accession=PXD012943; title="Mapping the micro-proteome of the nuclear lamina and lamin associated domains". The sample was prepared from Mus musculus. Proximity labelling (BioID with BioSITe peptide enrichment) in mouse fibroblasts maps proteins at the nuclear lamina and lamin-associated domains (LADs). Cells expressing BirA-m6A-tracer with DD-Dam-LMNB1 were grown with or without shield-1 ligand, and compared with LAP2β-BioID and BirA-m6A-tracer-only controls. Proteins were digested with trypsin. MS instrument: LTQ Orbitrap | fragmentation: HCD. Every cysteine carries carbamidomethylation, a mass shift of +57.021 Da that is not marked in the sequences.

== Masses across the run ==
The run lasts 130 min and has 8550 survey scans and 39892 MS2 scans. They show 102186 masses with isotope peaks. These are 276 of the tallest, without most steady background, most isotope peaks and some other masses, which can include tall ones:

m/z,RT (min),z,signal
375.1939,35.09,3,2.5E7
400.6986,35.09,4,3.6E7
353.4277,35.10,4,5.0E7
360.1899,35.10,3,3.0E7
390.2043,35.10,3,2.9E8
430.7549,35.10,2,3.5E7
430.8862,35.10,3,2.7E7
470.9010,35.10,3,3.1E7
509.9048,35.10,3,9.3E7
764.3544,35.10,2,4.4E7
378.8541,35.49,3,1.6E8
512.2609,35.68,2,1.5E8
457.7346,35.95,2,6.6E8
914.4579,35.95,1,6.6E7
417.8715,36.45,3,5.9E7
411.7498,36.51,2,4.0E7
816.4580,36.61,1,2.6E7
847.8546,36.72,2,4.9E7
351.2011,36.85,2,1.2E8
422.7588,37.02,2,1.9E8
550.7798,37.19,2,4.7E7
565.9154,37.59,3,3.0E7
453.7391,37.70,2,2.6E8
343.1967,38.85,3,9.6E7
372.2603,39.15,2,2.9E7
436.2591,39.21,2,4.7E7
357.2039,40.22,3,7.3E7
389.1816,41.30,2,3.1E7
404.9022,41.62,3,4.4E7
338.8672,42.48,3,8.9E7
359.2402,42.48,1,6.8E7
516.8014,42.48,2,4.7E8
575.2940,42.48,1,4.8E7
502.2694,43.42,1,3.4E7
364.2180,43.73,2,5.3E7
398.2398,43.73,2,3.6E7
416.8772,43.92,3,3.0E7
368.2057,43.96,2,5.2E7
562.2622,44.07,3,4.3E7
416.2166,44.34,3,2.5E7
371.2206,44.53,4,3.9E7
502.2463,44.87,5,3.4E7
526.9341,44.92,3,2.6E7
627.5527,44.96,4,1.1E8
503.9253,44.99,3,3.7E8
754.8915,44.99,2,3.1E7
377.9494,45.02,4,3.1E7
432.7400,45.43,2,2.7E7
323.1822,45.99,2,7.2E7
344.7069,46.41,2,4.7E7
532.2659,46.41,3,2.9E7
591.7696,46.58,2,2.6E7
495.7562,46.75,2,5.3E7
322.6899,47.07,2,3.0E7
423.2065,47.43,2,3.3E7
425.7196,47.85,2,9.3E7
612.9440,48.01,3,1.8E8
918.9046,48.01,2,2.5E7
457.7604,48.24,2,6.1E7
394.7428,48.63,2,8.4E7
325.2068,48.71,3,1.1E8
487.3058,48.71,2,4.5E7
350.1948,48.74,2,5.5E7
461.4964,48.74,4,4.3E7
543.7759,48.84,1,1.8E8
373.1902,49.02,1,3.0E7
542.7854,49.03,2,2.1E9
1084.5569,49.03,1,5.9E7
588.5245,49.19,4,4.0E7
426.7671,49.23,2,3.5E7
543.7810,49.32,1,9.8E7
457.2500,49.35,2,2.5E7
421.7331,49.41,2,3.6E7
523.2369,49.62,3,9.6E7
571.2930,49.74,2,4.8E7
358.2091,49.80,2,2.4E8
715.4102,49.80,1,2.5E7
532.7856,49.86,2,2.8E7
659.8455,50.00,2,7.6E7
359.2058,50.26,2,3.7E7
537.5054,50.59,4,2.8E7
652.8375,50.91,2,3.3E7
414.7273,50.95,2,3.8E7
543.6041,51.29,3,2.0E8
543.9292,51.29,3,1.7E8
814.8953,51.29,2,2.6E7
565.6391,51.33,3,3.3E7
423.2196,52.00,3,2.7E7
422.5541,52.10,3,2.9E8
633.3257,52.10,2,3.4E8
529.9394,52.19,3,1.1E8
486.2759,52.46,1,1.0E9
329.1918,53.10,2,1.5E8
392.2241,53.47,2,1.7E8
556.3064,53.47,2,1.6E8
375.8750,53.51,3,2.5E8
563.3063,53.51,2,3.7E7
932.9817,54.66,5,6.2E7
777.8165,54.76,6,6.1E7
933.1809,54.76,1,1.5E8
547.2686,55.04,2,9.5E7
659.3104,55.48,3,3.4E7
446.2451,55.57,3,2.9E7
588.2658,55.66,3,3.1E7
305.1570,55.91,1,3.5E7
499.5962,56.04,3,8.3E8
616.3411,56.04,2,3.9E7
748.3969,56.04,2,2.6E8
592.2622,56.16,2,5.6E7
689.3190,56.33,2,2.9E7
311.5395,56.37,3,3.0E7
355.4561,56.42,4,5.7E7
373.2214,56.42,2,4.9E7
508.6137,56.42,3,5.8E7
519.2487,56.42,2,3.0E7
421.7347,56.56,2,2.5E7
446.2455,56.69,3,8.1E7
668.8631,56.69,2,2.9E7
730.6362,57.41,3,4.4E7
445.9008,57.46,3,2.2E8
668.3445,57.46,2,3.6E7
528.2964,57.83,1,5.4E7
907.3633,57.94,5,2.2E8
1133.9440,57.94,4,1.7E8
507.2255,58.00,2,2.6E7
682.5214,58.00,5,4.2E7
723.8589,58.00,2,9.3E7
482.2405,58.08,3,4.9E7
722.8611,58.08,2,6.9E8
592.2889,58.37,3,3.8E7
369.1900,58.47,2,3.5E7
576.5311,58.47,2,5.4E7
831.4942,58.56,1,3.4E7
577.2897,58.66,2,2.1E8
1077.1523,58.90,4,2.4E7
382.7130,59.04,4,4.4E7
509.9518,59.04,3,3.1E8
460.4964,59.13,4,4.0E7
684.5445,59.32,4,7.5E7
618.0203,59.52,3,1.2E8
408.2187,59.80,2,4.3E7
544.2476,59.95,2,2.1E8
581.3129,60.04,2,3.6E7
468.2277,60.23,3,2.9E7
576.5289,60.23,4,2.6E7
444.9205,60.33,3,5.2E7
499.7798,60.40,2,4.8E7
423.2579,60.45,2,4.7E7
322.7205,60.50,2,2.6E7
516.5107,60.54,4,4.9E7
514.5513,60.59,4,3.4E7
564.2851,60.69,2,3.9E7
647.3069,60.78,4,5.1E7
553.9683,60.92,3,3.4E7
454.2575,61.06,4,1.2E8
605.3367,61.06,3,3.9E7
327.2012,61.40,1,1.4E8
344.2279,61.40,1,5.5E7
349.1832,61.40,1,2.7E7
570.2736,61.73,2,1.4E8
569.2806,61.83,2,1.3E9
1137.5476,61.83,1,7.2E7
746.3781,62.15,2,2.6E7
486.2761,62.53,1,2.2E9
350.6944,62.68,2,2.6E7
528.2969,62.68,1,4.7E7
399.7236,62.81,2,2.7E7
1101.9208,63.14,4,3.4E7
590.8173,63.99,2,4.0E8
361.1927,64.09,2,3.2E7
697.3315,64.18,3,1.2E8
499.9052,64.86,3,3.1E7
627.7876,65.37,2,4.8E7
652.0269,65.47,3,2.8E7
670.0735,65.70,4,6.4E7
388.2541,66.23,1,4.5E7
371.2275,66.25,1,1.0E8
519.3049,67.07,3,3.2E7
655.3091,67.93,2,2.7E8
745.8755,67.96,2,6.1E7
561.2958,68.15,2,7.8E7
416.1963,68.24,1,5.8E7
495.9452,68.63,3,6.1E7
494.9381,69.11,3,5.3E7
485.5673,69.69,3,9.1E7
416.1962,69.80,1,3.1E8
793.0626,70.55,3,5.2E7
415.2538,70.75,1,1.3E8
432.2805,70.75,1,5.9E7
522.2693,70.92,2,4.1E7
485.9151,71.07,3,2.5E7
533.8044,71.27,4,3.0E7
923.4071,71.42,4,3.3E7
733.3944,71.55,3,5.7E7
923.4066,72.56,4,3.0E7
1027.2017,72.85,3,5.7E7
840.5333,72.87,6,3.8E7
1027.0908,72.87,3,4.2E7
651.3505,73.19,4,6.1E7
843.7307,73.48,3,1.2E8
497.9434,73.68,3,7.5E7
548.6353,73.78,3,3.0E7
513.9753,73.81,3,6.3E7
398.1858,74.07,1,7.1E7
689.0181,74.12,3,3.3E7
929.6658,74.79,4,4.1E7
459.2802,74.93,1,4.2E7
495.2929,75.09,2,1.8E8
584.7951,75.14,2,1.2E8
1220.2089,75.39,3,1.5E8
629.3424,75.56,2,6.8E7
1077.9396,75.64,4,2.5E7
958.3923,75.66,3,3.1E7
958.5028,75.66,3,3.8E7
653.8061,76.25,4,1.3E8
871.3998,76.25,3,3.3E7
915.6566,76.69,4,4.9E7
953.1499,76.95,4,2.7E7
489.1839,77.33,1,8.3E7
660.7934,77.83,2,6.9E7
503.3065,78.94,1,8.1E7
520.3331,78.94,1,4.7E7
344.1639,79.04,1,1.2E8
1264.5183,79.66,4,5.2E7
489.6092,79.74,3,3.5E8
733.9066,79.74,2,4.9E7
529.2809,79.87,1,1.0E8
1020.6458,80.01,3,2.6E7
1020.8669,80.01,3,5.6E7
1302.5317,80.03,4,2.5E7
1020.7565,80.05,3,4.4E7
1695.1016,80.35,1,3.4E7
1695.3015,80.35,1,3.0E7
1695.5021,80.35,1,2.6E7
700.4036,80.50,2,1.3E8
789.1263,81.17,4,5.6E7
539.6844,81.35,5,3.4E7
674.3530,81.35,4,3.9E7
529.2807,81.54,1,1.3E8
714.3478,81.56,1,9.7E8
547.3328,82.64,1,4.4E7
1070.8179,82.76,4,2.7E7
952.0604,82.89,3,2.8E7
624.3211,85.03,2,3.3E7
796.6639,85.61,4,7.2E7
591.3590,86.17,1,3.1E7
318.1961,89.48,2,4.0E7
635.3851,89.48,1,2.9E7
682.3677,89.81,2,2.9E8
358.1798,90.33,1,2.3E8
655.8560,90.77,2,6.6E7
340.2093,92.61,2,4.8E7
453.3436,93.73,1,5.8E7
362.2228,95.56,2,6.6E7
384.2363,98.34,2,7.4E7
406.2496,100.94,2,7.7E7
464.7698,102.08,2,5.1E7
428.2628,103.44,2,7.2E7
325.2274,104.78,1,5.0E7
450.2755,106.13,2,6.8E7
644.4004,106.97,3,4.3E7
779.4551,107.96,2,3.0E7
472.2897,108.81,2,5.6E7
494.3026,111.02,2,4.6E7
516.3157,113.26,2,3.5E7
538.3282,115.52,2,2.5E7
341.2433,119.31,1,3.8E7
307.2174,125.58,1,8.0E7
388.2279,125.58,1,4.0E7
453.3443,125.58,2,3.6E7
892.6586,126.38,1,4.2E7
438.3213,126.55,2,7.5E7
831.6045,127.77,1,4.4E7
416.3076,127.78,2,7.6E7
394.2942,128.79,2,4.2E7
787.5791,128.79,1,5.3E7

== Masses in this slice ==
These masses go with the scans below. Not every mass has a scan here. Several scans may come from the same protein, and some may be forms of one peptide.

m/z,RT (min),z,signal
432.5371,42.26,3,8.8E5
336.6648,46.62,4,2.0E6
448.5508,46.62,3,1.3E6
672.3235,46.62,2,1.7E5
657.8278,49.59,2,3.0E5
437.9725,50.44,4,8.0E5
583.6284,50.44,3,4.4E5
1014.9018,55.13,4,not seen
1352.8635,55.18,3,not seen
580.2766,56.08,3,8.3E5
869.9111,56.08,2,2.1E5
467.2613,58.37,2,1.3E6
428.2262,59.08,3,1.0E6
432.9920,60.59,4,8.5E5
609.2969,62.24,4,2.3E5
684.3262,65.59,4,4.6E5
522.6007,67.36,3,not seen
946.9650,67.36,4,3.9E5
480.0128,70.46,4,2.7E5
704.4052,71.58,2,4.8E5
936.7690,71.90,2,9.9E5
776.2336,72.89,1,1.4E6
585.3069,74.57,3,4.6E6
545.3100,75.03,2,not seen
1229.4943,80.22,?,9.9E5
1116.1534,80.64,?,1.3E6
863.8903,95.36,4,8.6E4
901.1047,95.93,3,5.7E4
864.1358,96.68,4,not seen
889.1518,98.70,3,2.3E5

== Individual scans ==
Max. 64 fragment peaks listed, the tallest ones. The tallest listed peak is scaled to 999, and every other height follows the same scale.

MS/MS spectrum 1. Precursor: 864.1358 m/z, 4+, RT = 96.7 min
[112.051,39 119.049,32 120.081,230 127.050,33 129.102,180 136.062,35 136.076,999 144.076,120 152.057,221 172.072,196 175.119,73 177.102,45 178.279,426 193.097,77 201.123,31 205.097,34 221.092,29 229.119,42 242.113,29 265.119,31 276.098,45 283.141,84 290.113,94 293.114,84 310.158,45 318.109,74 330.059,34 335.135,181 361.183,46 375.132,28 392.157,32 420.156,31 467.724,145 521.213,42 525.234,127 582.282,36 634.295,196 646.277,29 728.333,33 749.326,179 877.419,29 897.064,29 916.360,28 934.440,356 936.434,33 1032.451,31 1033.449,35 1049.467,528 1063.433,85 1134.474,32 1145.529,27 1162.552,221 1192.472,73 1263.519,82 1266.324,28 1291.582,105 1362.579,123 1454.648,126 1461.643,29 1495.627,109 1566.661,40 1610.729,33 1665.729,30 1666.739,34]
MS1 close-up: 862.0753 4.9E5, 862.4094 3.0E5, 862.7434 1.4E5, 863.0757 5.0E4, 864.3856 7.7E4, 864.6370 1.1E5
Putative peptide: NGYGFVEFDDLRDADDAVYELN(deam)GKDLCGER
Assignment confidence: probable, 90%
Protein: Serine/arginine-rich splicing factor 4 (Srsf4, Q8VE97)
Ion assignments:
  175.119 y1
  361.183 y3
  521.213 y4
  634.295 y5
  749.326 y6
  877.419 y7
  934.440 y8
  467.724 y8^2+
  1049.467 y9
  525.234 y9^2+
  1162.552 y10
  1291.582 y11
  1454.648 y12
  172.072 b2
  335.135 b3
  392.157 b4
  1145.529 y10-NH3
  318.109 b3-NH3
  375.132 b4-NH3
  144.076 a2
  177.102 int(GF-CO)
  193.097 int(GY-CO)
  201.123 int(VE-CO)
  205.097 int(GF)
  221.092 int(GY)
  229.119 int(VE)
  265.119 int(YE-CO)
  293.114 int(YE)
  120.081 imm. F
  136.076 imm. Y

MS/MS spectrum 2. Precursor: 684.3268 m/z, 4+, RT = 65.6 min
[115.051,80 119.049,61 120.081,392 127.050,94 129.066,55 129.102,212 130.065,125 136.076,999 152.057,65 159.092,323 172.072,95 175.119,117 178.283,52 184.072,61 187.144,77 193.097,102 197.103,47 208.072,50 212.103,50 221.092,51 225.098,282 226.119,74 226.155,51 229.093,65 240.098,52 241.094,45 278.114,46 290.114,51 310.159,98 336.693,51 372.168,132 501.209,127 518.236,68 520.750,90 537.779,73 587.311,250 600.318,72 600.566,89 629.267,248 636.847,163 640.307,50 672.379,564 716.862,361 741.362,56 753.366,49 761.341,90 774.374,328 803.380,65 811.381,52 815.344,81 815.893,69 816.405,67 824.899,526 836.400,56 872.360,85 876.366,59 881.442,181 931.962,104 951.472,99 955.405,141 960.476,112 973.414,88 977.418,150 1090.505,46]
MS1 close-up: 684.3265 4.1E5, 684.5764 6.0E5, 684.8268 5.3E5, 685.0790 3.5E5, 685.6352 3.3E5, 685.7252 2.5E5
Putative peptide: unassigned

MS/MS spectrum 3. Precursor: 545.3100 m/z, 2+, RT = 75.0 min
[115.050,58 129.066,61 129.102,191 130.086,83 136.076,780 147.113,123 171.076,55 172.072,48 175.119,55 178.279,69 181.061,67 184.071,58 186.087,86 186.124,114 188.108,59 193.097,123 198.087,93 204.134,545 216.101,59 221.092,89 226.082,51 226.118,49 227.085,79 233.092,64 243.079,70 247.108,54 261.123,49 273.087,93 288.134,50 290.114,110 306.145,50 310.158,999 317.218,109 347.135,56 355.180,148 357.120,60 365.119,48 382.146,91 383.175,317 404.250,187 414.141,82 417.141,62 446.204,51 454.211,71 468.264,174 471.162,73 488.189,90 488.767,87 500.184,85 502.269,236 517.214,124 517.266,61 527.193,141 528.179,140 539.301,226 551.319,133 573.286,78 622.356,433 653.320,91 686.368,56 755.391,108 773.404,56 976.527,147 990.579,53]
Putative peptide: LK(bio)AFSIGK
Assignment confidence: probable, 90%
Protein: U2 snRNP-associated SURP motif-containing protein (U2surp, Q6NV83)
Ion assignments:
  147.113 y1
  204.134 y2
  317.218 y3
  404.250 y4
  551.319 y5
  622.356 y6
  976.527 y7
  488.767 y7^2+
  468.264 b2
  539.301 b3
  686.368 b4
  773.404 b5
  129.102 y1-H2O
  130.086 y1-NH3
  186.124 y2-H2O
  755.391 b5-H2O
  288.134 int(AFS-H2O)
  306.145 int(AFS)
  573.286 int(K(bio)AF)

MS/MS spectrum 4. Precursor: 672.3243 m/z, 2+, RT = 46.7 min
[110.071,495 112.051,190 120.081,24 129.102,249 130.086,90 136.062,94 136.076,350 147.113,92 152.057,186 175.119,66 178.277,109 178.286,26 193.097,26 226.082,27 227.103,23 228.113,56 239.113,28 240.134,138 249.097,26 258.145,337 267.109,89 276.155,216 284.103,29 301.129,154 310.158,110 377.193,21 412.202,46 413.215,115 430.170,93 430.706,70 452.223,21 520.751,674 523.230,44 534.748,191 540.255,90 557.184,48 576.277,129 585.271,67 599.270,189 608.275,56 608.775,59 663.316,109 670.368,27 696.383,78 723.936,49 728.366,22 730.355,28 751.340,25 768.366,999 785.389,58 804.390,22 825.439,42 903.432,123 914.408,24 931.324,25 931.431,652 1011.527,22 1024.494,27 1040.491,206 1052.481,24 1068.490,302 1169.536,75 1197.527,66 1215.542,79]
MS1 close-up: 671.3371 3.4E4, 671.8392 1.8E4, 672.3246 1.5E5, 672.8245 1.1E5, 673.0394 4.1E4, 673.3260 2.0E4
Putative peptide: YGYRLDYHEK
Assignment confidence: confident, 99%
Protein: Ribosome biogenesis protein NSA2 homolog (Nsa2, Q9CR47)
Ion assignments:
  147.113 y1
  276.155 y2
  413.215 y3
  576.277 y4
  804.390 y6
  540.255 b4
  768.366 b6
  931.431 b7
  1068.490 b8
  534.748 b8^2+
  1197.527 b9
  599.270 b9^2+
  129.102 y1-H2O
  130.086 y1-NH3
  258.145 y2-H2O
  523.230 b4-NH3
  751.340 b6-NH3
  914.408 b7-NH3
  193.097 a2
  903.432 a7
  1040.491 a8
  1169.536 a9
  663.316 precursor-H2O^2+
  239.113 int(HE-CO)
  249.097 int(HE-H2O)
  267.109 int(HE)
  301.129 int(YH)
  377.193 int(GYR)
  430.170 int(YHE)
  110.071 imm. H
  136.076 imm. Y

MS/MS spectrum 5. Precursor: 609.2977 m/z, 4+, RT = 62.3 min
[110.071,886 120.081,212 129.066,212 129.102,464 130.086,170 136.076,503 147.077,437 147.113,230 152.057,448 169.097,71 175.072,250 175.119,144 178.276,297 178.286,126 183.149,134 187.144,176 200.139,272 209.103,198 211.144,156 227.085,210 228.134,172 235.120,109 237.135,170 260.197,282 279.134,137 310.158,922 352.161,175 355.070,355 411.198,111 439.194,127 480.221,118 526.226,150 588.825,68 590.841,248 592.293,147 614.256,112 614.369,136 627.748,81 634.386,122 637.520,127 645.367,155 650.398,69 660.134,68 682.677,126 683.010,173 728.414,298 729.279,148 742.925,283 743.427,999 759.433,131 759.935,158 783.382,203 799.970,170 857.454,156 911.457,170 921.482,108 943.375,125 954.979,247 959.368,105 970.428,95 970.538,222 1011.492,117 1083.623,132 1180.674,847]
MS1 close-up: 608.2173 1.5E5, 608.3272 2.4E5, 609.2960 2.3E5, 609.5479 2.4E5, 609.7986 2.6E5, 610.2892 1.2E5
Putative peptide: SSDVHSSGSSDAHPLLENK(bio)LK
Assignment confidence: probable, 90%
Protein: a variant or close relative of U2 snRNP-associated SURP motif-containing protein (U2surp, Q6NV83)
Ion assignments:
  147.113 y1
  260.197 y2
  614.369 y3
  728.414 y4
  857.454 y5
  970.538 y6
  1083.623 y7
  1180.674 y8
  590.841 y8^2+
  911.457 y15^2+
  954.979 y16^2+
  682.677 y17^3+
  175.072 b2
  526.226 b5
  627.748 b13^2+
  129.102 y1-H2O
  130.086 y1-NH3
  147.077 a2
  352.161 int(DVH)
  411.198 int(VHSS)
  439.194 int(SDVH)
  921.482 int(PLLENK(bio))
  110.071 imm. H
  683.010 y17^3+ isotope

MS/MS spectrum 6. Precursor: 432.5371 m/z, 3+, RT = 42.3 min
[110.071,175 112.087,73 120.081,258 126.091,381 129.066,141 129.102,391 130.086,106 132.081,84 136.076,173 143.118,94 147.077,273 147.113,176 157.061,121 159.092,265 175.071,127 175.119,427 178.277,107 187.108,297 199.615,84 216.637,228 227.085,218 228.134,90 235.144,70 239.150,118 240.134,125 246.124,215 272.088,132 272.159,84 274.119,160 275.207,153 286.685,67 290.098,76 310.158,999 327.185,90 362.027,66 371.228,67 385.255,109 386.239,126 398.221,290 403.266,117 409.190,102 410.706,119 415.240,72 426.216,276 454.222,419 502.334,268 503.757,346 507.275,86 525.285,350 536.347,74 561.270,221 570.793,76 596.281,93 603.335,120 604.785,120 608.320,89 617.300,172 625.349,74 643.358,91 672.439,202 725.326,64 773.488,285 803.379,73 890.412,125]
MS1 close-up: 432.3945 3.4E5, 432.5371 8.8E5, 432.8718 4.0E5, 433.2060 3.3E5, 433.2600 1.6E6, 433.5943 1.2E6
Putative peptide: SSDVSWSDTRR
Assignment confidence: confident, 99%
Protein: Transcription elongation regulator 1 (Tcerg1, Q8CGF7)
Ion assignments:
  175.119 y1
  216.637 y3^2+
  410.706 y6^2+
  454.222 y7^2+
  503.757 y8^2+
  561.270 y9^2+
  604.785 y10^2+
  175.071 b2
  290.098 b3
  415.240 y3-NH3
  617.300 y5-NH3
  803.379 y6-NH3
  890.412 y7-NH3
  157.061 b2-H2O
  272.088 b3-H2O
  147.077 a2
  112.087 imm. R-NH3
  159.092 imm. W

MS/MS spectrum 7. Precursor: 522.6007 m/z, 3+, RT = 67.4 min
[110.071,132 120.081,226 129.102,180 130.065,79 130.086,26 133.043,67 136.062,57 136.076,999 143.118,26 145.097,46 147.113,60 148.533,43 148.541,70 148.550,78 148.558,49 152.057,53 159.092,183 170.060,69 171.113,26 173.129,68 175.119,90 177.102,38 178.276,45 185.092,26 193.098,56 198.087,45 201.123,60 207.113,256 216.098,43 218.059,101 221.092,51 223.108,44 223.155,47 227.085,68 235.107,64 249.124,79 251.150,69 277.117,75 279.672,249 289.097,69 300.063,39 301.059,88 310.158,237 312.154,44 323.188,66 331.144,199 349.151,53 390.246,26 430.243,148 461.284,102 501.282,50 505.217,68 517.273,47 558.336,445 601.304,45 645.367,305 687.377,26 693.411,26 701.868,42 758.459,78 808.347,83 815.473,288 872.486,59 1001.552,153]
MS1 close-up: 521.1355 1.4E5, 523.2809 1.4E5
Putative peptide: YACGLWGLSPASRK
Assignment confidence: confident, 99%
Protein: Splicing factor 1 (Sf1, D3YZC9)
Ion assignments:
  147.113 y1
  390.246 y3
  461.284 y4
  558.336 y5
  279.672 y5^2+
  645.367 y6
  323.188 y6^2+
  758.459 y7
  815.473 y8
  1001.552 y9
  501.282 y9^2+
  701.868 y13^2+
  235.107 b2
  808.347 b7
  129.102 y1-H2O
  130.086 y1-NH3
  207.113 a2
  143.118 int(GL-CO)
  171.113 int(GL)
  173.129 int(LS-CO)
  185.092 int(SP)
  201.123 int(LS)
  218.059 int(CG)
  289.097 int(ACG)
  331.144 int(CGL)
  133.043 imm. C(cam)
  136.076 imm. Y
  159.092 imm. W

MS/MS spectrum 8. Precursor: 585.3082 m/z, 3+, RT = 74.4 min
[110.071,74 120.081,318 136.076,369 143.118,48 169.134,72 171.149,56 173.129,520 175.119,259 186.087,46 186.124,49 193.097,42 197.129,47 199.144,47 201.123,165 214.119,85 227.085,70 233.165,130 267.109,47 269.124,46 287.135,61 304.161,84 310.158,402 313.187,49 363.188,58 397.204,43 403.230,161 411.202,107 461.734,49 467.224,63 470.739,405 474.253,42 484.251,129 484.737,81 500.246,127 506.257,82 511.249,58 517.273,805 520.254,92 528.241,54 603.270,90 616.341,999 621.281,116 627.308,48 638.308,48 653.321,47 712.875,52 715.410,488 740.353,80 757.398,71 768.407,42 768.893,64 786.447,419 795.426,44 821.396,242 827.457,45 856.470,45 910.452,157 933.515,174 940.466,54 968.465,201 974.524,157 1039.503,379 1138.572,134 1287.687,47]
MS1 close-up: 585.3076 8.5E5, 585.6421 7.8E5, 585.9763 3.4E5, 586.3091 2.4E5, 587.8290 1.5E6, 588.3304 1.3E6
Putative peptide: SLEHK(bio)FAVVNVER
Assignment confidence: probable, 90%
Protein: Deoxynucleotidyltransferase terminal-interacting protein 2 (Dnttip2, Q8R2M2)
Ion assignments:
  175.119 y1
  304.161 y2
  403.230 y3
  517.273 y4
  616.341 y5
  715.410 y6
  786.447 y7
  933.515 y8
  1287.687 y9
  712.875 y10^2+
  201.123 b2
  467.224 b4
  821.396 b5
  411.202 b5^2+
  968.465 b6
  484.737 b6^2+
  1039.503 b7
  520.254 b7^2+
  1138.572 b8
  287.135 y2-NH3
  500.246 y4-NH3
  511.249 b7-H2O^2+
  173.129 a2
  940.466 a6
  171.149 int(VV-CO)
  186.124 int(VN-CO)
  199.144 int(VV)
  214.119 int(VN)
  267.109 int(EH)
  313.187 int(VVN)
  603.270 int(EHK(bio)-H2O)
  621.281 int(EHK(bio))
  110.071 imm. H
  120.081 imm. F

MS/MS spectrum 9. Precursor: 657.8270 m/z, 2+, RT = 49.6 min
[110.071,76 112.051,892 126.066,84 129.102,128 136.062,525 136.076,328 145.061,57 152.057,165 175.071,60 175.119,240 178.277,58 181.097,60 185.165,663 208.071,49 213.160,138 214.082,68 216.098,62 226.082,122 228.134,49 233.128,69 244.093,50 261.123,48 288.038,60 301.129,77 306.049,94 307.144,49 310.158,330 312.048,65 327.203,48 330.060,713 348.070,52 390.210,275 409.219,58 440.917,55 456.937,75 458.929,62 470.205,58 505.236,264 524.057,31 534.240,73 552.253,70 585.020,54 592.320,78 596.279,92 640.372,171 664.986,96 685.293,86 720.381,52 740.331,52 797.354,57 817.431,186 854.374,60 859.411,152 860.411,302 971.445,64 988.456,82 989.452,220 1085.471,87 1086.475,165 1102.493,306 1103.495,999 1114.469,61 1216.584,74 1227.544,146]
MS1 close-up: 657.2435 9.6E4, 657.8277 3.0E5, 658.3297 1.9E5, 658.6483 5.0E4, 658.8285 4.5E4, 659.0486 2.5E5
Putative peptide: VINEK(bio)DSQR
Assignment confidence: probable, 90%
Protein: Deoxynucleotidyltransferase terminal-interacting protein 2 (Dnttip2, Q8R2M2)
Ion assignments:
  175.119 y1
  390.210 y3
  505.236 y4
  859.411 y5
  988.456 y6
  1102.493 y7
  213.160 b2
  327.203 b3
  1085.471 y7-NH3
  185.165 a2
  685.293 int(K(bio)DSQ)

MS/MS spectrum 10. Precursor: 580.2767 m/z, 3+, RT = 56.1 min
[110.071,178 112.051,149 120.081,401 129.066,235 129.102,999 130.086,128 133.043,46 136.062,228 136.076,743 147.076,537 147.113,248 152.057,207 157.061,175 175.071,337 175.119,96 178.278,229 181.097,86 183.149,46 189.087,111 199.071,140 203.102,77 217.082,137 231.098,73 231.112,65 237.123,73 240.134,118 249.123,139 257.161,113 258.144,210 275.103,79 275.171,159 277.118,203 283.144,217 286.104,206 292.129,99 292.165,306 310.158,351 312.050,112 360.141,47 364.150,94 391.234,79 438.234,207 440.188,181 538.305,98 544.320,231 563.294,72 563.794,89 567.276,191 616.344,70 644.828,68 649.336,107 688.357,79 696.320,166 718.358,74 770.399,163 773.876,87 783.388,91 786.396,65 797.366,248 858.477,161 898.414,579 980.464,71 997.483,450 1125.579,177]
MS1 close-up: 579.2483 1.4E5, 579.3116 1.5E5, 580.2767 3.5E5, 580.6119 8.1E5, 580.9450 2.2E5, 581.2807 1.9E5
Putative peptide: SSEFYKVTTEEYQK
Assignment confidence: confident, 99%
Protein: MICOS complex subunit Mic19 (Chchd3, Q9CRB9)
Ion assignments:
  147.113 y1
  275.171 y2
  438.234 y3
  567.276 y4
  696.320 y5
  797.366 y6
  898.414 y7
  997.483 y8
  1125.579 y9
  563.294 y9^2+
  644.828 y10^2+
  718.358 y11^2+
  175.071 b2
  129.102 y1-H2O
  130.086 y1-NH3
  257.161 y2-H2O
  258.144 y2-NH3
  980.464 y8-NH3
  773.876 y12-H2O^2+
  157.061 b2-H2O
  286.104 b3-H2O
  147.076 a2
  189.087 int(SE-CO)
  199.071 int(SE-H2O)
  203.102 int(TT)
  217.082 int(SE)
  231.098 int(TE)
  249.123 int(EF-CO)
  277.118 int(EF)
  292.129 int(YQ)
  292.165 int(YK)
  360.141 int(TEE)
  364.150 int(SEF)
  391.234 int(YKV)
  538.305 int(FYKV)
  120.081 imm. F
  136.076 imm. Y
  563.794 y9^2+ isotope

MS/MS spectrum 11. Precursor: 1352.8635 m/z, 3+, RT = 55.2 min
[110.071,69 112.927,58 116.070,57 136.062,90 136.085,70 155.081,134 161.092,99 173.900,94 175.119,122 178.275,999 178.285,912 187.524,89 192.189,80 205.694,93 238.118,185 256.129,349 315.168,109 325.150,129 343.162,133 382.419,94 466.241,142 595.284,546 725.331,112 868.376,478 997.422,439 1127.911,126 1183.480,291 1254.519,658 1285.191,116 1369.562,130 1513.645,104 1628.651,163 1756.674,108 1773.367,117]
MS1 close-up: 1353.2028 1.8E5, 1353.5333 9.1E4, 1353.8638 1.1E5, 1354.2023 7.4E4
Putative peptide: TSPGTSSAYTSDSPSSYHNEEDEEEDAGEEGTDEQYR
Assignment confidence: probable, 90%
Protein: Nucleus accumbens-associated protein 1 (Nacc1, Q7TSZ8)
Ion assignments:
  175.119 y1
  466.241 y3
  595.284 y4
  868.376 y7
  997.422 y8
  1183.480 y10
  1254.519 y11
  1369.562 y12
  1756.674 y15
  343.162 b4
  1513.645 b16
  325.150 b4-H2O
  161.092 a2
  315.168 a4
  155.081 int(PG)
  238.118 int(PGT-H2O)
  256.129 int(PGT)
  110.071 imm. H

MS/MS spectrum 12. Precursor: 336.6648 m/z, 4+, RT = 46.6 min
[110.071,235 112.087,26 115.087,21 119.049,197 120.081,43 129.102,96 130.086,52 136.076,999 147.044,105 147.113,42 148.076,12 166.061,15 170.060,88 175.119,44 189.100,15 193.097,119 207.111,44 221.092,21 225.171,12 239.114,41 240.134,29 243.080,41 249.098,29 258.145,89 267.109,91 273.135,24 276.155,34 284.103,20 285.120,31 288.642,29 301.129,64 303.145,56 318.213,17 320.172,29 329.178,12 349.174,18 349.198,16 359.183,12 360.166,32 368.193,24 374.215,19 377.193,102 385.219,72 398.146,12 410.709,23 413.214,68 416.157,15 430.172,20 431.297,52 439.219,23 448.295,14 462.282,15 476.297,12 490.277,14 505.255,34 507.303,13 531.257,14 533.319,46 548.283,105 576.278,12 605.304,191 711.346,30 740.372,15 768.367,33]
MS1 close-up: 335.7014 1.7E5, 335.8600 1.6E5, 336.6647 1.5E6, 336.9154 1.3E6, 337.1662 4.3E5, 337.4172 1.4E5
The same neutral mass as scan 4, in a different charge state and at about the same time. Shared peaks include that scan's b6, y1, y2, y3 and y4.
Putative peptide: YGYRLDYHEK
Assignment confidence: confident, 99%
Protein: Ribosome biogenesis protein NSA2 homolog (Nsa2, Q9CR47)
Ion assignments:
  147.113 y1
  276.155 y2
  413.214 y3
  207.111 y3^2+
  576.278 y4
  288.642 y4^2+
  221.092 b2
  768.367 b6
  129.102 y1-H2O
  130.086 y1-NH3
  258.145 y2-H2O
  193.097 a2
  740.372 a6
  239.114 int(HE-CO)
  249.098 int(HE-H2O)
  267.109 int(HE)
  273.135 int(YH-CO)
  301.129 int(YH)
  320.172 int(YR)
  377.193 int(GYR)
  385.219 int(RLD)
  416.157 int(DYH)
  430.172 int(YHE)
  490.277 int(GYRL)
  548.283 int(YRLD)
  110.071 imm. H
  112.087 imm. R-NH3
  136.076 imm. Y

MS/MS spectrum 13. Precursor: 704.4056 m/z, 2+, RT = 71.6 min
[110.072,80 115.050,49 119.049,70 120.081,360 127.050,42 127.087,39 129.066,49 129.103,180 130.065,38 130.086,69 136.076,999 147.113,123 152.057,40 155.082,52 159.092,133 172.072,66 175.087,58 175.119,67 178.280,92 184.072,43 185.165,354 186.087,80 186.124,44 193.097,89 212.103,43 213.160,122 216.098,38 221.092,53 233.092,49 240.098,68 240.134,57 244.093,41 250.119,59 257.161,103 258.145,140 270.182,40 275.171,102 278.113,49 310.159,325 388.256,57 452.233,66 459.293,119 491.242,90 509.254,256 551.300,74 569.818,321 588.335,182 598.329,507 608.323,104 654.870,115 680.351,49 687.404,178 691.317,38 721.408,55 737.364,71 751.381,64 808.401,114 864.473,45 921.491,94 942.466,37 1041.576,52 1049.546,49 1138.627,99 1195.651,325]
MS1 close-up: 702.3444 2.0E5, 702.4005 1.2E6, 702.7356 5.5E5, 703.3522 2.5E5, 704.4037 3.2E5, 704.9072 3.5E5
Putative peptide: VLGPK(bio)VEALQK
Assignment confidence: probable, 90%
Protein: Hepatoma-derived growth factor-related protein 2 (Hdgfl2, Q3UMU9)
Ion assignments:
  147.113 y1
  275.171 y2
  388.256 y3
  459.293 y4
  588.335 y5
  687.404 y6
  1041.576 y7
  1138.627 y8
  569.818 y8^2+
  1195.651 y9
  598.329 y9^2+
  654.870 y10^2+
  213.160 b2
  270.182 b3
  721.408 b5
  129.103 y1-H2O
  130.086 y1-NH3
  257.161 y2-H2O
  258.145 y2-NH3
  185.165 a2
  509.254 int(GPK(bio))
  551.300 int(PK(bio)V)
  608.323 int(GPK(bio)V)
  751.381 int(PK(bio)VEA)

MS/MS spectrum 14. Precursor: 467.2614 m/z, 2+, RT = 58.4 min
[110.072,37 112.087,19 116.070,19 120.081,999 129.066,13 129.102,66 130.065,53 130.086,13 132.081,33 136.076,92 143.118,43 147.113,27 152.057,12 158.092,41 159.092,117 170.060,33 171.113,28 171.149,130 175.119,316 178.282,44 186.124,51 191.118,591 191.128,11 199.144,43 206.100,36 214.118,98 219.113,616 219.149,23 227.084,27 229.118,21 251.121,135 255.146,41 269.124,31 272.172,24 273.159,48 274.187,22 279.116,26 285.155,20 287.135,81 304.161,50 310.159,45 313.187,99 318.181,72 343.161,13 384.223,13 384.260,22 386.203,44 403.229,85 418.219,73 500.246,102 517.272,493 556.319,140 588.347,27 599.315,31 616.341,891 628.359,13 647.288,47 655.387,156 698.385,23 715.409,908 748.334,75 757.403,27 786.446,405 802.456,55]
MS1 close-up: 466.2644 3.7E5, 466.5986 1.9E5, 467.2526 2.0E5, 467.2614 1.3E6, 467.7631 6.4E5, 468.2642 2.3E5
Compared with scan 8, this peptide measures about 820.39 Da lighter. The peaks in common include scan 8's y1, y2, y3, y4, y5, y6 and y7. Shifted by that mass: that scan's b7 to 219.113 (b2 here), b8 to 318.181 (b3 here).
Putative peptide: FAVVNVER
Assignment confidence: confident, 99%
Protein: Deoxynucleotidyltransferase terminal-interacting protein 2 (Dnttip2, Q8R2M2)
Ion assignments:
  175.119 y1
  304.161 y2
  403.229 y3
  517.272 y4
  616.341 y5
  715.409 y6
  786.446 y7
  219.113 b2
  318.181 b3
  158.092 y1-NH3
  287.135 y2-NH3
  386.203 y3-NH3
  500.246 y4-NH3
  599.315 y5-NH3
  698.385 y6-NH3
  191.118 a2
  143.118 int(AV-CO)
  171.113 int(AV)
  171.149 int(VV-CO)
  186.124 int(VN-CO)
  199.144 int(VV)
  214.118 int(VN)
  229.118 int(VE)
  313.187 int(VVN)
  343.161 int(NVE)
  384.223 int(AVVN)
  112.087 imm. R-NH3
  120.081 imm. F

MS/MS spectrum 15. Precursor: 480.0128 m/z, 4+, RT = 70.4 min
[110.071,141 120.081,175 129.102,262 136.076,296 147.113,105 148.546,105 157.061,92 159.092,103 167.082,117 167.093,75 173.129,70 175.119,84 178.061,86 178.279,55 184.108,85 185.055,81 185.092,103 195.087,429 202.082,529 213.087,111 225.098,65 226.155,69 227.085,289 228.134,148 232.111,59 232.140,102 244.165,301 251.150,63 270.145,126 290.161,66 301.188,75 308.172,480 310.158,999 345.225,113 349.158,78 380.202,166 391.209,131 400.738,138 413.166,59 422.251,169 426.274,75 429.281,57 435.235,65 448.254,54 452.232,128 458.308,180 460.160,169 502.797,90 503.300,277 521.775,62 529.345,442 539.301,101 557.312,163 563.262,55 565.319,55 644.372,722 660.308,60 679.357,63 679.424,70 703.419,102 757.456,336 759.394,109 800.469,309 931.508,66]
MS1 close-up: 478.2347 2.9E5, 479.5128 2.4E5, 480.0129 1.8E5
Putative peptide: GHLPK(bio)VQMPSLKMPK
Assignment confidence: probable, 90%
Protein: AHNAK nucleoprotein 2 (Ahnak2, A0A7N9VR94)
Ion assignments:
  147.113 y1
  244.165 y2
  503.300 y4
  703.419 y6
  800.469 y7
  400.738 y7^2+
  931.508 y8
  195.087 b2
  308.172 b3
  759.394 b5
  380.202 b5^2+
  129.102 y1-H2O
  226.155 y2-H2O
  521.775 y9-NH3^2+
  290.161 b3-H2O
  167.093 a2
  426.274 int(PSLK)
  557.312 int(PSLKM)
  565.319 int(LPK(bio))
  679.357 int(PK(bio)VQ)
  110.071 imm. H

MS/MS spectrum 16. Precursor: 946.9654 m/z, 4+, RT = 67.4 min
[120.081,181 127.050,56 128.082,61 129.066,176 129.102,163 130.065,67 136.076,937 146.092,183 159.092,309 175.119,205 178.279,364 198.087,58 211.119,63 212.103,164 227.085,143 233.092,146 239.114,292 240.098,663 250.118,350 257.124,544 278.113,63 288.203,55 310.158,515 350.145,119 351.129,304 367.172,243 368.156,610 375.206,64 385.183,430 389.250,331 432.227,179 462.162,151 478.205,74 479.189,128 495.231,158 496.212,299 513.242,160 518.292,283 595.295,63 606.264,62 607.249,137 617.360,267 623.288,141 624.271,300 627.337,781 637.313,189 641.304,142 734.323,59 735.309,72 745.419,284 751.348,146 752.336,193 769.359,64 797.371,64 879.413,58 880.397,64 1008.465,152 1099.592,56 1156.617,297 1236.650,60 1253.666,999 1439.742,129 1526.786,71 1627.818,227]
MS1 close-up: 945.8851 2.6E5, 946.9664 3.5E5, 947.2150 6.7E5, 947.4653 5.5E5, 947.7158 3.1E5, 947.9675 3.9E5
Putative peptide: QQQQQQQQQQQQQQQHVTSWPGK(bio)QVETLR
Assignment confidence: probable, 90%
Protein: Vascular endothelial zinc finger 1 (Vezf1, Q9Z162)
Ion assignments:
  175.119 y1
  288.203 y2
  389.250 y3
  518.292 y4
  617.360 y5
  745.419 y6
  1099.592 y7
  1156.617 y8
  1253.666 y9
  627.337 y9^2+
  1439.742 y10
  1526.786 y11
  1627.818 y12
  257.124 b2
  385.183 b3
  513.242 b4
  641.304 b5
  769.359 b6
  1236.650 y9-NH3
  239.114 b2-H2O
  240.098 b2-NH3
  367.172 b3-H2O
  368.156 b3-NH3
  495.231 b4-H2O
  496.212 b4-NH3
  623.288 b5-H2O
  624.271 b5-NH3
  751.348 b6-H2O
  752.336 b6-NH3
  879.413 b7-H2O
  880.397 b7-NH3
  637.313 int(PGK(bio)Q)
  159.092 imm. W

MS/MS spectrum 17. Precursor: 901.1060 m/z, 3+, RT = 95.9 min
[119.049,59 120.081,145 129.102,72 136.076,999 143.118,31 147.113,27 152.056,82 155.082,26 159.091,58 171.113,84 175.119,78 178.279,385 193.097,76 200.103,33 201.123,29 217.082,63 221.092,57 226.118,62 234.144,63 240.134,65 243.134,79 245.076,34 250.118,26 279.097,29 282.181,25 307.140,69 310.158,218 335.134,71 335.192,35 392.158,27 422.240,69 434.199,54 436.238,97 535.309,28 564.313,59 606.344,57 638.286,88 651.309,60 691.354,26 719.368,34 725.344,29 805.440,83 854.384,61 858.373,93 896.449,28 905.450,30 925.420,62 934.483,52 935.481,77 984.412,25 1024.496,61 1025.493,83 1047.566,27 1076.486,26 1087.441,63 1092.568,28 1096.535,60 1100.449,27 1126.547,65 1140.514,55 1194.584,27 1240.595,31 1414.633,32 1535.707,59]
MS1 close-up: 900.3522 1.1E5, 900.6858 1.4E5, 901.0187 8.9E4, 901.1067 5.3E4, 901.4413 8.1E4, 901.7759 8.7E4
Putative peptide: VAPSK(bio)WEAVDESELEAQAVTTSK
Assignment confidence: probable, 85%
Protein: U2 snRNP-associated SURP motif-containing protein (U2surp, Q6NV83)
Ion assignments:
  147.113 y1
  234.144 y2
  335.192 y3
  436.238 y4
  535.309 y5
  606.344 y6
  805.440 y8
  934.483 y9
  1047.566 y10
  171.113 b2
  1024.496 b7
  1194.584 b9
  129.102 y1-H2O
  691.354 b5-H2O
  143.118 a2
  159.091 imm. W

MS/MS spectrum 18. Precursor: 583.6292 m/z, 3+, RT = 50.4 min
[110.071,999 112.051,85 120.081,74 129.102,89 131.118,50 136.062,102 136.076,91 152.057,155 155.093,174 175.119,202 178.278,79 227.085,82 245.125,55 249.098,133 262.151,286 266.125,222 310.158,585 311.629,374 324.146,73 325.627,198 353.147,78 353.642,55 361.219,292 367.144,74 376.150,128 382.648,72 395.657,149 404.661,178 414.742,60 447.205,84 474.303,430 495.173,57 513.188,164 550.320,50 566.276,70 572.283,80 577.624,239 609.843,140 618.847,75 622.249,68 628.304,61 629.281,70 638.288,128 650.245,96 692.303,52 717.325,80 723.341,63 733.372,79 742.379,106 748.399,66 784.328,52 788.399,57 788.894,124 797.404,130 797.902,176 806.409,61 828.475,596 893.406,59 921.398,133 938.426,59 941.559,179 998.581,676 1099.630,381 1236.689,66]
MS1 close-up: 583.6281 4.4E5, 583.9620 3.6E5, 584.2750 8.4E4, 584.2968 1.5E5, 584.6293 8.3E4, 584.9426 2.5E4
Putative peptide: HQSCHTGIK(bio)LVSR
Assignment confidence: probable, 90%
Protein: Vascular endothelial zinc finger 1 (Vezf1, Q9Z162)
Ion assignments:
  175.119 y1
  262.151 y2
  361.219 y3
  474.303 y4
  828.475 y5
  414.742 y5^2+
  941.559 y6
  998.581 y7
  1099.630 y8
  550.320 y8^2+
  1236.689 y9
  618.847 y9^2+
  742.379 y11^2+
  806.409 y12^2+
  266.125 b2
  513.188 b4
  650.245 b5
  325.627 b5^2+
  376.150 b6^2+
  404.661 b7^2+
  921.398 b8
  638.288 b9^2+
  245.125 y2-NH3
  609.843 y9-H2O^2+
  733.372 y11-H2O^2+
  797.404 y12-H2O^2+
  797.902 y12-NH3^2+
  249.098 b2-NH3
  495.173 b4-H2O
  367.144 b6-H2O^2+
  395.657 b7-H2O^2+
  629.281 b9-H2O^2+
  622.249 a5
  893.406 a8
  577.624 precursor-H2O^3+
  110.071 imm. H

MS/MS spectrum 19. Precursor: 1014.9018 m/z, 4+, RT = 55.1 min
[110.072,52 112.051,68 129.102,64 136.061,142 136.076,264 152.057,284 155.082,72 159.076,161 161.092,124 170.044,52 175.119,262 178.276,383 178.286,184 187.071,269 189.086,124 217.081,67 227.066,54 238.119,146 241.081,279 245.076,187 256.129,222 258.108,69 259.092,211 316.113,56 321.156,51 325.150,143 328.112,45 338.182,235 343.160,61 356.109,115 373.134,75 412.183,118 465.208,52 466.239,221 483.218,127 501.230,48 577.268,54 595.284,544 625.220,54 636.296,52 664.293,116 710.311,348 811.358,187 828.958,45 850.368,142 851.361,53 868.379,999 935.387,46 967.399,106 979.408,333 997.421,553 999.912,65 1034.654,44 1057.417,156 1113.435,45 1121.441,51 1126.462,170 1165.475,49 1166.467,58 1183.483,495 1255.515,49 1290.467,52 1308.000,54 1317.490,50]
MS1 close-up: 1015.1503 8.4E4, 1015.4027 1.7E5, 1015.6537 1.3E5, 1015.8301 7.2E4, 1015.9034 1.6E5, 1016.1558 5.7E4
Same neutral mass as scan 11, in a different charge state and at about the same time. The peaks in common include scan 11's b4, y1, y3, y4, y7, y8 and y10.
Putative peptide: TSPGTSSAYTSDSPSSYHNEEDEEEDAGEEGTDEQYR
Assignment confidence: probable, 90%
Protein: Nucleus accumbens-associated protein 1 (Nacc1, Q7TSZ8)
Ion assignments:
  175.119 y1
  338.182 y2
  466.239 y3
  595.284 y4
  710.311 y5
  811.358 y6
  868.379 y7
  997.421 y8
  1126.462 y9
  1183.483 y10
  189.086 b2
  343.160 b4
  321.156 y2-NH3
  577.268 y4-H2O
  850.368 y7-H2O
  851.361 y7-NH3
  979.408 y8-H2O
  1165.475 y10-H2O
  1166.467 y10-NH3
  325.150 b4-H2O
  161.092 a2
  155.082 int(PG)
  159.076 int(GT)
  187.071 int(DA)
  217.081 int(TD)
  227.066 int(ED-H2O)
  238.119 int(PGT-H2O)
  241.081 int(EE-H2O)
  245.076 int(ED)
  256.129 int(PGT)
  258.108 int(EQ)
  259.092 int(EE)
  316.113 int(EDA)
  373.134 int(NEE)
  501.230 int(PGTSSA)
  110.072 imm. H
  136.076 imm. Y

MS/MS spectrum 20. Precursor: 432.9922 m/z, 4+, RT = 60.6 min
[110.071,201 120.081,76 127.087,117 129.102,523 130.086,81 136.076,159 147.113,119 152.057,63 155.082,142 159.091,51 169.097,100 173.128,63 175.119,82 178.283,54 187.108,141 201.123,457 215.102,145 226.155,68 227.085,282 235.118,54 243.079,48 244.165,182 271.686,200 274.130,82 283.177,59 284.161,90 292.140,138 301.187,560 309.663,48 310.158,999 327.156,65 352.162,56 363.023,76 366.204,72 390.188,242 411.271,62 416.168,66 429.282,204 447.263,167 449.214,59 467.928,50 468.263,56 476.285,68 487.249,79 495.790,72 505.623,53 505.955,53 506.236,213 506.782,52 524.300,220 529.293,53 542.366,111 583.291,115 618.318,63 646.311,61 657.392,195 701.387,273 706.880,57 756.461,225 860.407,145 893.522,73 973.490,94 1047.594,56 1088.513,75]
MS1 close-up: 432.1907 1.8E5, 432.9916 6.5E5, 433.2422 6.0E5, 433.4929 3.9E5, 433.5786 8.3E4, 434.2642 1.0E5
Putative peptide: VDLK(bio)GPHVDLKGPK
Assignment confidence: probable, 90%
Protein: AHNAK nucleoprotein 2 (Ahnak2, A0A7N9VR94)
Ion assignments:
  147.113 y1
  244.165 y2
  301.187 y3
  429.282 y4
  542.366 y5
  271.686 y5^2+
  657.392 y6
  756.461 y7
  893.522 y8
  447.263 y8^2+
  495.790 y9^2+
  1047.594 y10
  524.300 y10^2+
  701.387 y11^2+
  467.928 y11^3+
  505.623 y12^3+
  215.102 b2
  973.490 b7
  487.249 b7^2+
  129.102 y1-H2O
  130.086 y1-NH3
  226.155 y2-H2O
  283.177 y3-H2O
  284.161 y3-NH3
  411.271 y4-H2O
  187.108 a2
  127.087 int(GP-CO)
  155.082 int(GP)
  235.118 int(PH)
  292.140 int(GPH)
  352.162 int(HVD)
  449.214 int(PHVD)
  468.263 int(LK(bio))
  583.291 int(DLK(bio))
  646.311 int(K(bio)GPH)
  110.071 imm. H
  505.955 y12^3+ isotope

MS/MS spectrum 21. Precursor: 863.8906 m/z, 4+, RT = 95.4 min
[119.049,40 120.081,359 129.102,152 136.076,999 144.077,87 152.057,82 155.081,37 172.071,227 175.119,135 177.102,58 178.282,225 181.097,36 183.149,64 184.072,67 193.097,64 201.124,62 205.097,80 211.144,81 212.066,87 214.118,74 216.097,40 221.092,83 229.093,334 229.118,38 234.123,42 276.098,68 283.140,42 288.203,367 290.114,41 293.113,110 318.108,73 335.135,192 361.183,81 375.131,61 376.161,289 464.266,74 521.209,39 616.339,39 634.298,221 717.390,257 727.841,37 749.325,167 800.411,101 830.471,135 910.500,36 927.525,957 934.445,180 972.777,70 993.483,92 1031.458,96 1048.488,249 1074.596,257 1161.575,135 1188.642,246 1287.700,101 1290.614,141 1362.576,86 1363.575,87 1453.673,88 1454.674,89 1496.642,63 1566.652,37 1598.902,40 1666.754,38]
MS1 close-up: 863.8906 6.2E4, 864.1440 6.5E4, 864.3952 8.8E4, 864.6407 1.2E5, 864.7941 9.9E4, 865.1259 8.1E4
Compared with scan 1, the neutral mass is about 0.98 Da lighter. Recurring here: that scan's b2, b3, y1, y3, y4, y5, y6 and y8. Shifted by that mass: scan 1's y9 to 1048.488, y10 to 1161.575, y11 to 1290.614, y12 to 1453.673.
Putative peptide: NGYGFVEFDDLRDADDAVYELNGKDLCGER
Assignment confidence: probable, 90%
Protein: Serine/arginine-rich splicing factor 4 (Srsf4, Q8VE97)
Ion assignments:
  175.119 y1
  361.183 y3
  181.097 y3^2+
  521.209 y4
  634.298 y5
  749.325 y6
  934.445 y8
  1048.488 y9
  1161.575 y10
  1290.614 y11
  1453.673 y12
  172.071 b2
  335.135 b3
  1031.458 b27^3+
  318.108 b3-NH3
  375.131 b4-NH3
  144.077 a2
  120.081 imm. F
  136.076 imm. Y
  1454.674 y12 isotope

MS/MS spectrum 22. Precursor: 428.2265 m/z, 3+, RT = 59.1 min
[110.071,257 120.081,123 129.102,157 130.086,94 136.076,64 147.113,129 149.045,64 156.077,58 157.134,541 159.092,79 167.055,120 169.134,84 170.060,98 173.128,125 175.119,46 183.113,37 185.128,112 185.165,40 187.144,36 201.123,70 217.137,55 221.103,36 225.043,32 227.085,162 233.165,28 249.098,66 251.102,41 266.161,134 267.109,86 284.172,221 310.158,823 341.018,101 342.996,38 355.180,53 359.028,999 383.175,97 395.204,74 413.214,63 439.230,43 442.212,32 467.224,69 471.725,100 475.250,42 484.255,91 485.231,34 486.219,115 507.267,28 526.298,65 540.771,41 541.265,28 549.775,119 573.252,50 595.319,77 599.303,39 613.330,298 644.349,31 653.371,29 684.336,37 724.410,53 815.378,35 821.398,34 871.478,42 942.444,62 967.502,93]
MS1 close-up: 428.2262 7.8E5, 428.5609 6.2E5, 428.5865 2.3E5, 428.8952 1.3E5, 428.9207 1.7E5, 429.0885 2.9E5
Putative peptide: ALMK(bio)SLEHK
Assignment confidence: probable, 90%
Protein: Deoxynucleotidyltransferase terminal-interacting protein 2 (Dnttip2, Q8R2M2)
Ion assignments:
  147.113 y1
  284.172 y2
  413.214 y3
  526.298 y4
  613.330 y5
  967.502 y6
  484.255 y6^2+
  549.775 y7^2+
  185.128 b2
  129.102 y1-H2O
  130.086 y1-NH3
  266.161 y2-H2O
  395.204 y3-H2O
  595.319 y5-H2O
  475.250 y6-H2O^2+
  540.771 y7-H2O^2+
  541.265 y7-NH3^2+
  157.134 a2
  467.224 int(SLEH)
  573.252 int(MK(bio)S)
  599.303 int(LMK(bio))
  684.336 int(K(bio)SLE)
  110.071 imm. H

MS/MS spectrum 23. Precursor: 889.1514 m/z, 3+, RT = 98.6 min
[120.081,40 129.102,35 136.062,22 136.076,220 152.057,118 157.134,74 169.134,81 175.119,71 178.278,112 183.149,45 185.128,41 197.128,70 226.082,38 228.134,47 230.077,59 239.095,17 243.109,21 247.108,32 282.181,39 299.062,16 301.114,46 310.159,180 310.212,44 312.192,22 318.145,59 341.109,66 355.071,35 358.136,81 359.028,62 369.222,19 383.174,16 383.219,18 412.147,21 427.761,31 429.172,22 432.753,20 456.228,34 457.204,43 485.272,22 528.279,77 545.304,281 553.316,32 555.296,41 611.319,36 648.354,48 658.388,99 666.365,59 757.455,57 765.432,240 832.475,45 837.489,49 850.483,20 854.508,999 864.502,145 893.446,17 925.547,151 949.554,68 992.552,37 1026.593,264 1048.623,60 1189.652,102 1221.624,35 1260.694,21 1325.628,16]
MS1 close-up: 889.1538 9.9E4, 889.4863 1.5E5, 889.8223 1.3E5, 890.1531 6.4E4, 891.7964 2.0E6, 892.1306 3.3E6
Putative peptide: ALPLTK(bio)VVQNDAYTAPVLPSSVR
Assignment confidence: probable, 90%
Protein: Polymerase delta-interacting protein 3 (Poldip3, Q8BG81)
Ion assignments:
  175.119 y1
  545.304 y5
  658.388 y6
  757.455 y7
  854.508 y8
  427.761 y8^2+
  925.547 y9
  1026.593 y10
  1189.652 y11
  1260.694 y12
  185.128 b2
  282.181 b3
  850.483 b6
  949.554 b7
  1048.623 b8
  528.279 y5-NH3
  837.489 y8-NH3
  832.475 b6-H2O
  157.134 a2
  169.134 int(PV-CO)
  197.128 int(PV)
  228.134 int(VQ)
  230.077 int(ND)
  243.109 int(QN)
  301.114 int(NDA)
  310.212 int(PVL)
  312.192 int(PLT)
  358.136 int(QND)
  429.172 int(QNDA)
  456.228 int(TK(bio))
  457.204 int(VQND)
  553.316 int(K(bio)VV)
  555.296 int(TK(bio)V)
  666.365 int(PLTK(bio))
  765.432 int(PLTK(bio)V)
  864.502 int(PLTK(bio)VV)
  136.076 imm. Y

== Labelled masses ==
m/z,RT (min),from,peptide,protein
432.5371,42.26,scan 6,SSDVSWSDTRR,Tcerg1
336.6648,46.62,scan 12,YGYRLDYHEK,Nsa2
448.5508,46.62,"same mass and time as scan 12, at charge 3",YGYRLDYHEK,Nsa2
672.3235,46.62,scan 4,YGYRLDYHEK,Nsa2
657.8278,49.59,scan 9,VINEK(bio)DSQR,Dnttip2
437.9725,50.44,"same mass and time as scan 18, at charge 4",HQSCHTGIK(bio)LVSR,Vezf1
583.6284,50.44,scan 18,HQSCHTGIK(bio)LVSR,Vezf1
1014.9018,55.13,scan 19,TSPGTSSAYTSDSPSSYHNEEDEEEDAGEEGTDEQYR,Nacc1
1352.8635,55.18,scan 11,TSPGTSSAYTSDSPSSYHNEEDEEEDAGEEGTDEQYR,Nacc1
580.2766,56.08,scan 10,SSEFYKVTTEEYQK,Chchd3
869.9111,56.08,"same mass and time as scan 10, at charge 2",SSEFYKVTTEEYQK,Chchd3
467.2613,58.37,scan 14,FAVVNVER,Dnttip2
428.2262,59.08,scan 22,ALMK(bio)SLEHK,Dnttip2
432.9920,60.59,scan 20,VDLK(bio)GPHVDLKGPK,Ahnak2
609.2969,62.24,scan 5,SSDVHSSGSSDAHPLLENK(bio)LK,a variant or close relative of U2surp
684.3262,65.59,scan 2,not assigned,-
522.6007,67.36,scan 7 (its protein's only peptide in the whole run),YACGLWGLSPASRK,Sf1 (rests on one peptide)
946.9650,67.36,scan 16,QQQQQQQQQQQQQQQHVTSWPGK(bio)QVETLR,Vezf1
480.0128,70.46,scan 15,GHLPK(bio)VQMPSLKMPK,Ahnak2
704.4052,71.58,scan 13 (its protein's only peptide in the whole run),VLGPK(bio)VEALQK,Hdgfl2 (rests on one peptide)
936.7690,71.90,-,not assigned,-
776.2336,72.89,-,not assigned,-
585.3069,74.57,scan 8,SLEHK(bio)FAVVNVER,Dnttip2
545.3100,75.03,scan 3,LK(bio)AFSIGK,U2surp
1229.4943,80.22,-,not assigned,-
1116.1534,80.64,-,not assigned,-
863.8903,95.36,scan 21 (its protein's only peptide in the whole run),NGYGFVEFDDLRDADDAVYELNGKDLCGER,Srsf4 (rests on one peptide)
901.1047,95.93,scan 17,VAPSK(bio)WEAVDESELEAQAVTTSK,U2surp
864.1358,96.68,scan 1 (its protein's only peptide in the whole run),NGYGFVEFDDLRDADDAVYELN(deam)GKDLCGER,Srsf4 (rests on one peptide)
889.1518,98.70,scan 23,ALPLTK(bio)VVQNDAYTAPVLPSSVR,Poldip3

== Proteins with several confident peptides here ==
- Scans 3, 5 and 17: 3 peptides of U2 snRNP-associated SURP motif-containing protein (U2surp, Q6NV83) or of its close relatives.
- Scans 8, 9, 14 and 22: 4 peptides of Deoxynucleotidyltransferase terminal-interacting protein 2 (Dnttip2, Q8R2M2). These scans cover residues 313-321 and 358-374 of its 758 residues.
- Scans 15 and 20: 2 peptides of AHNAK nucleoprotein 2 (Ahnak2, A0A7N9VR94). These scans cover residues 588-616 of its 3501 residues.
- Scans 16 and 18: 2 peptides of Vascular endothelial zinc finger 1 (Vezf1, Q9Z162). These scans cover residues 92-104 and 337-365 of its 518 residues.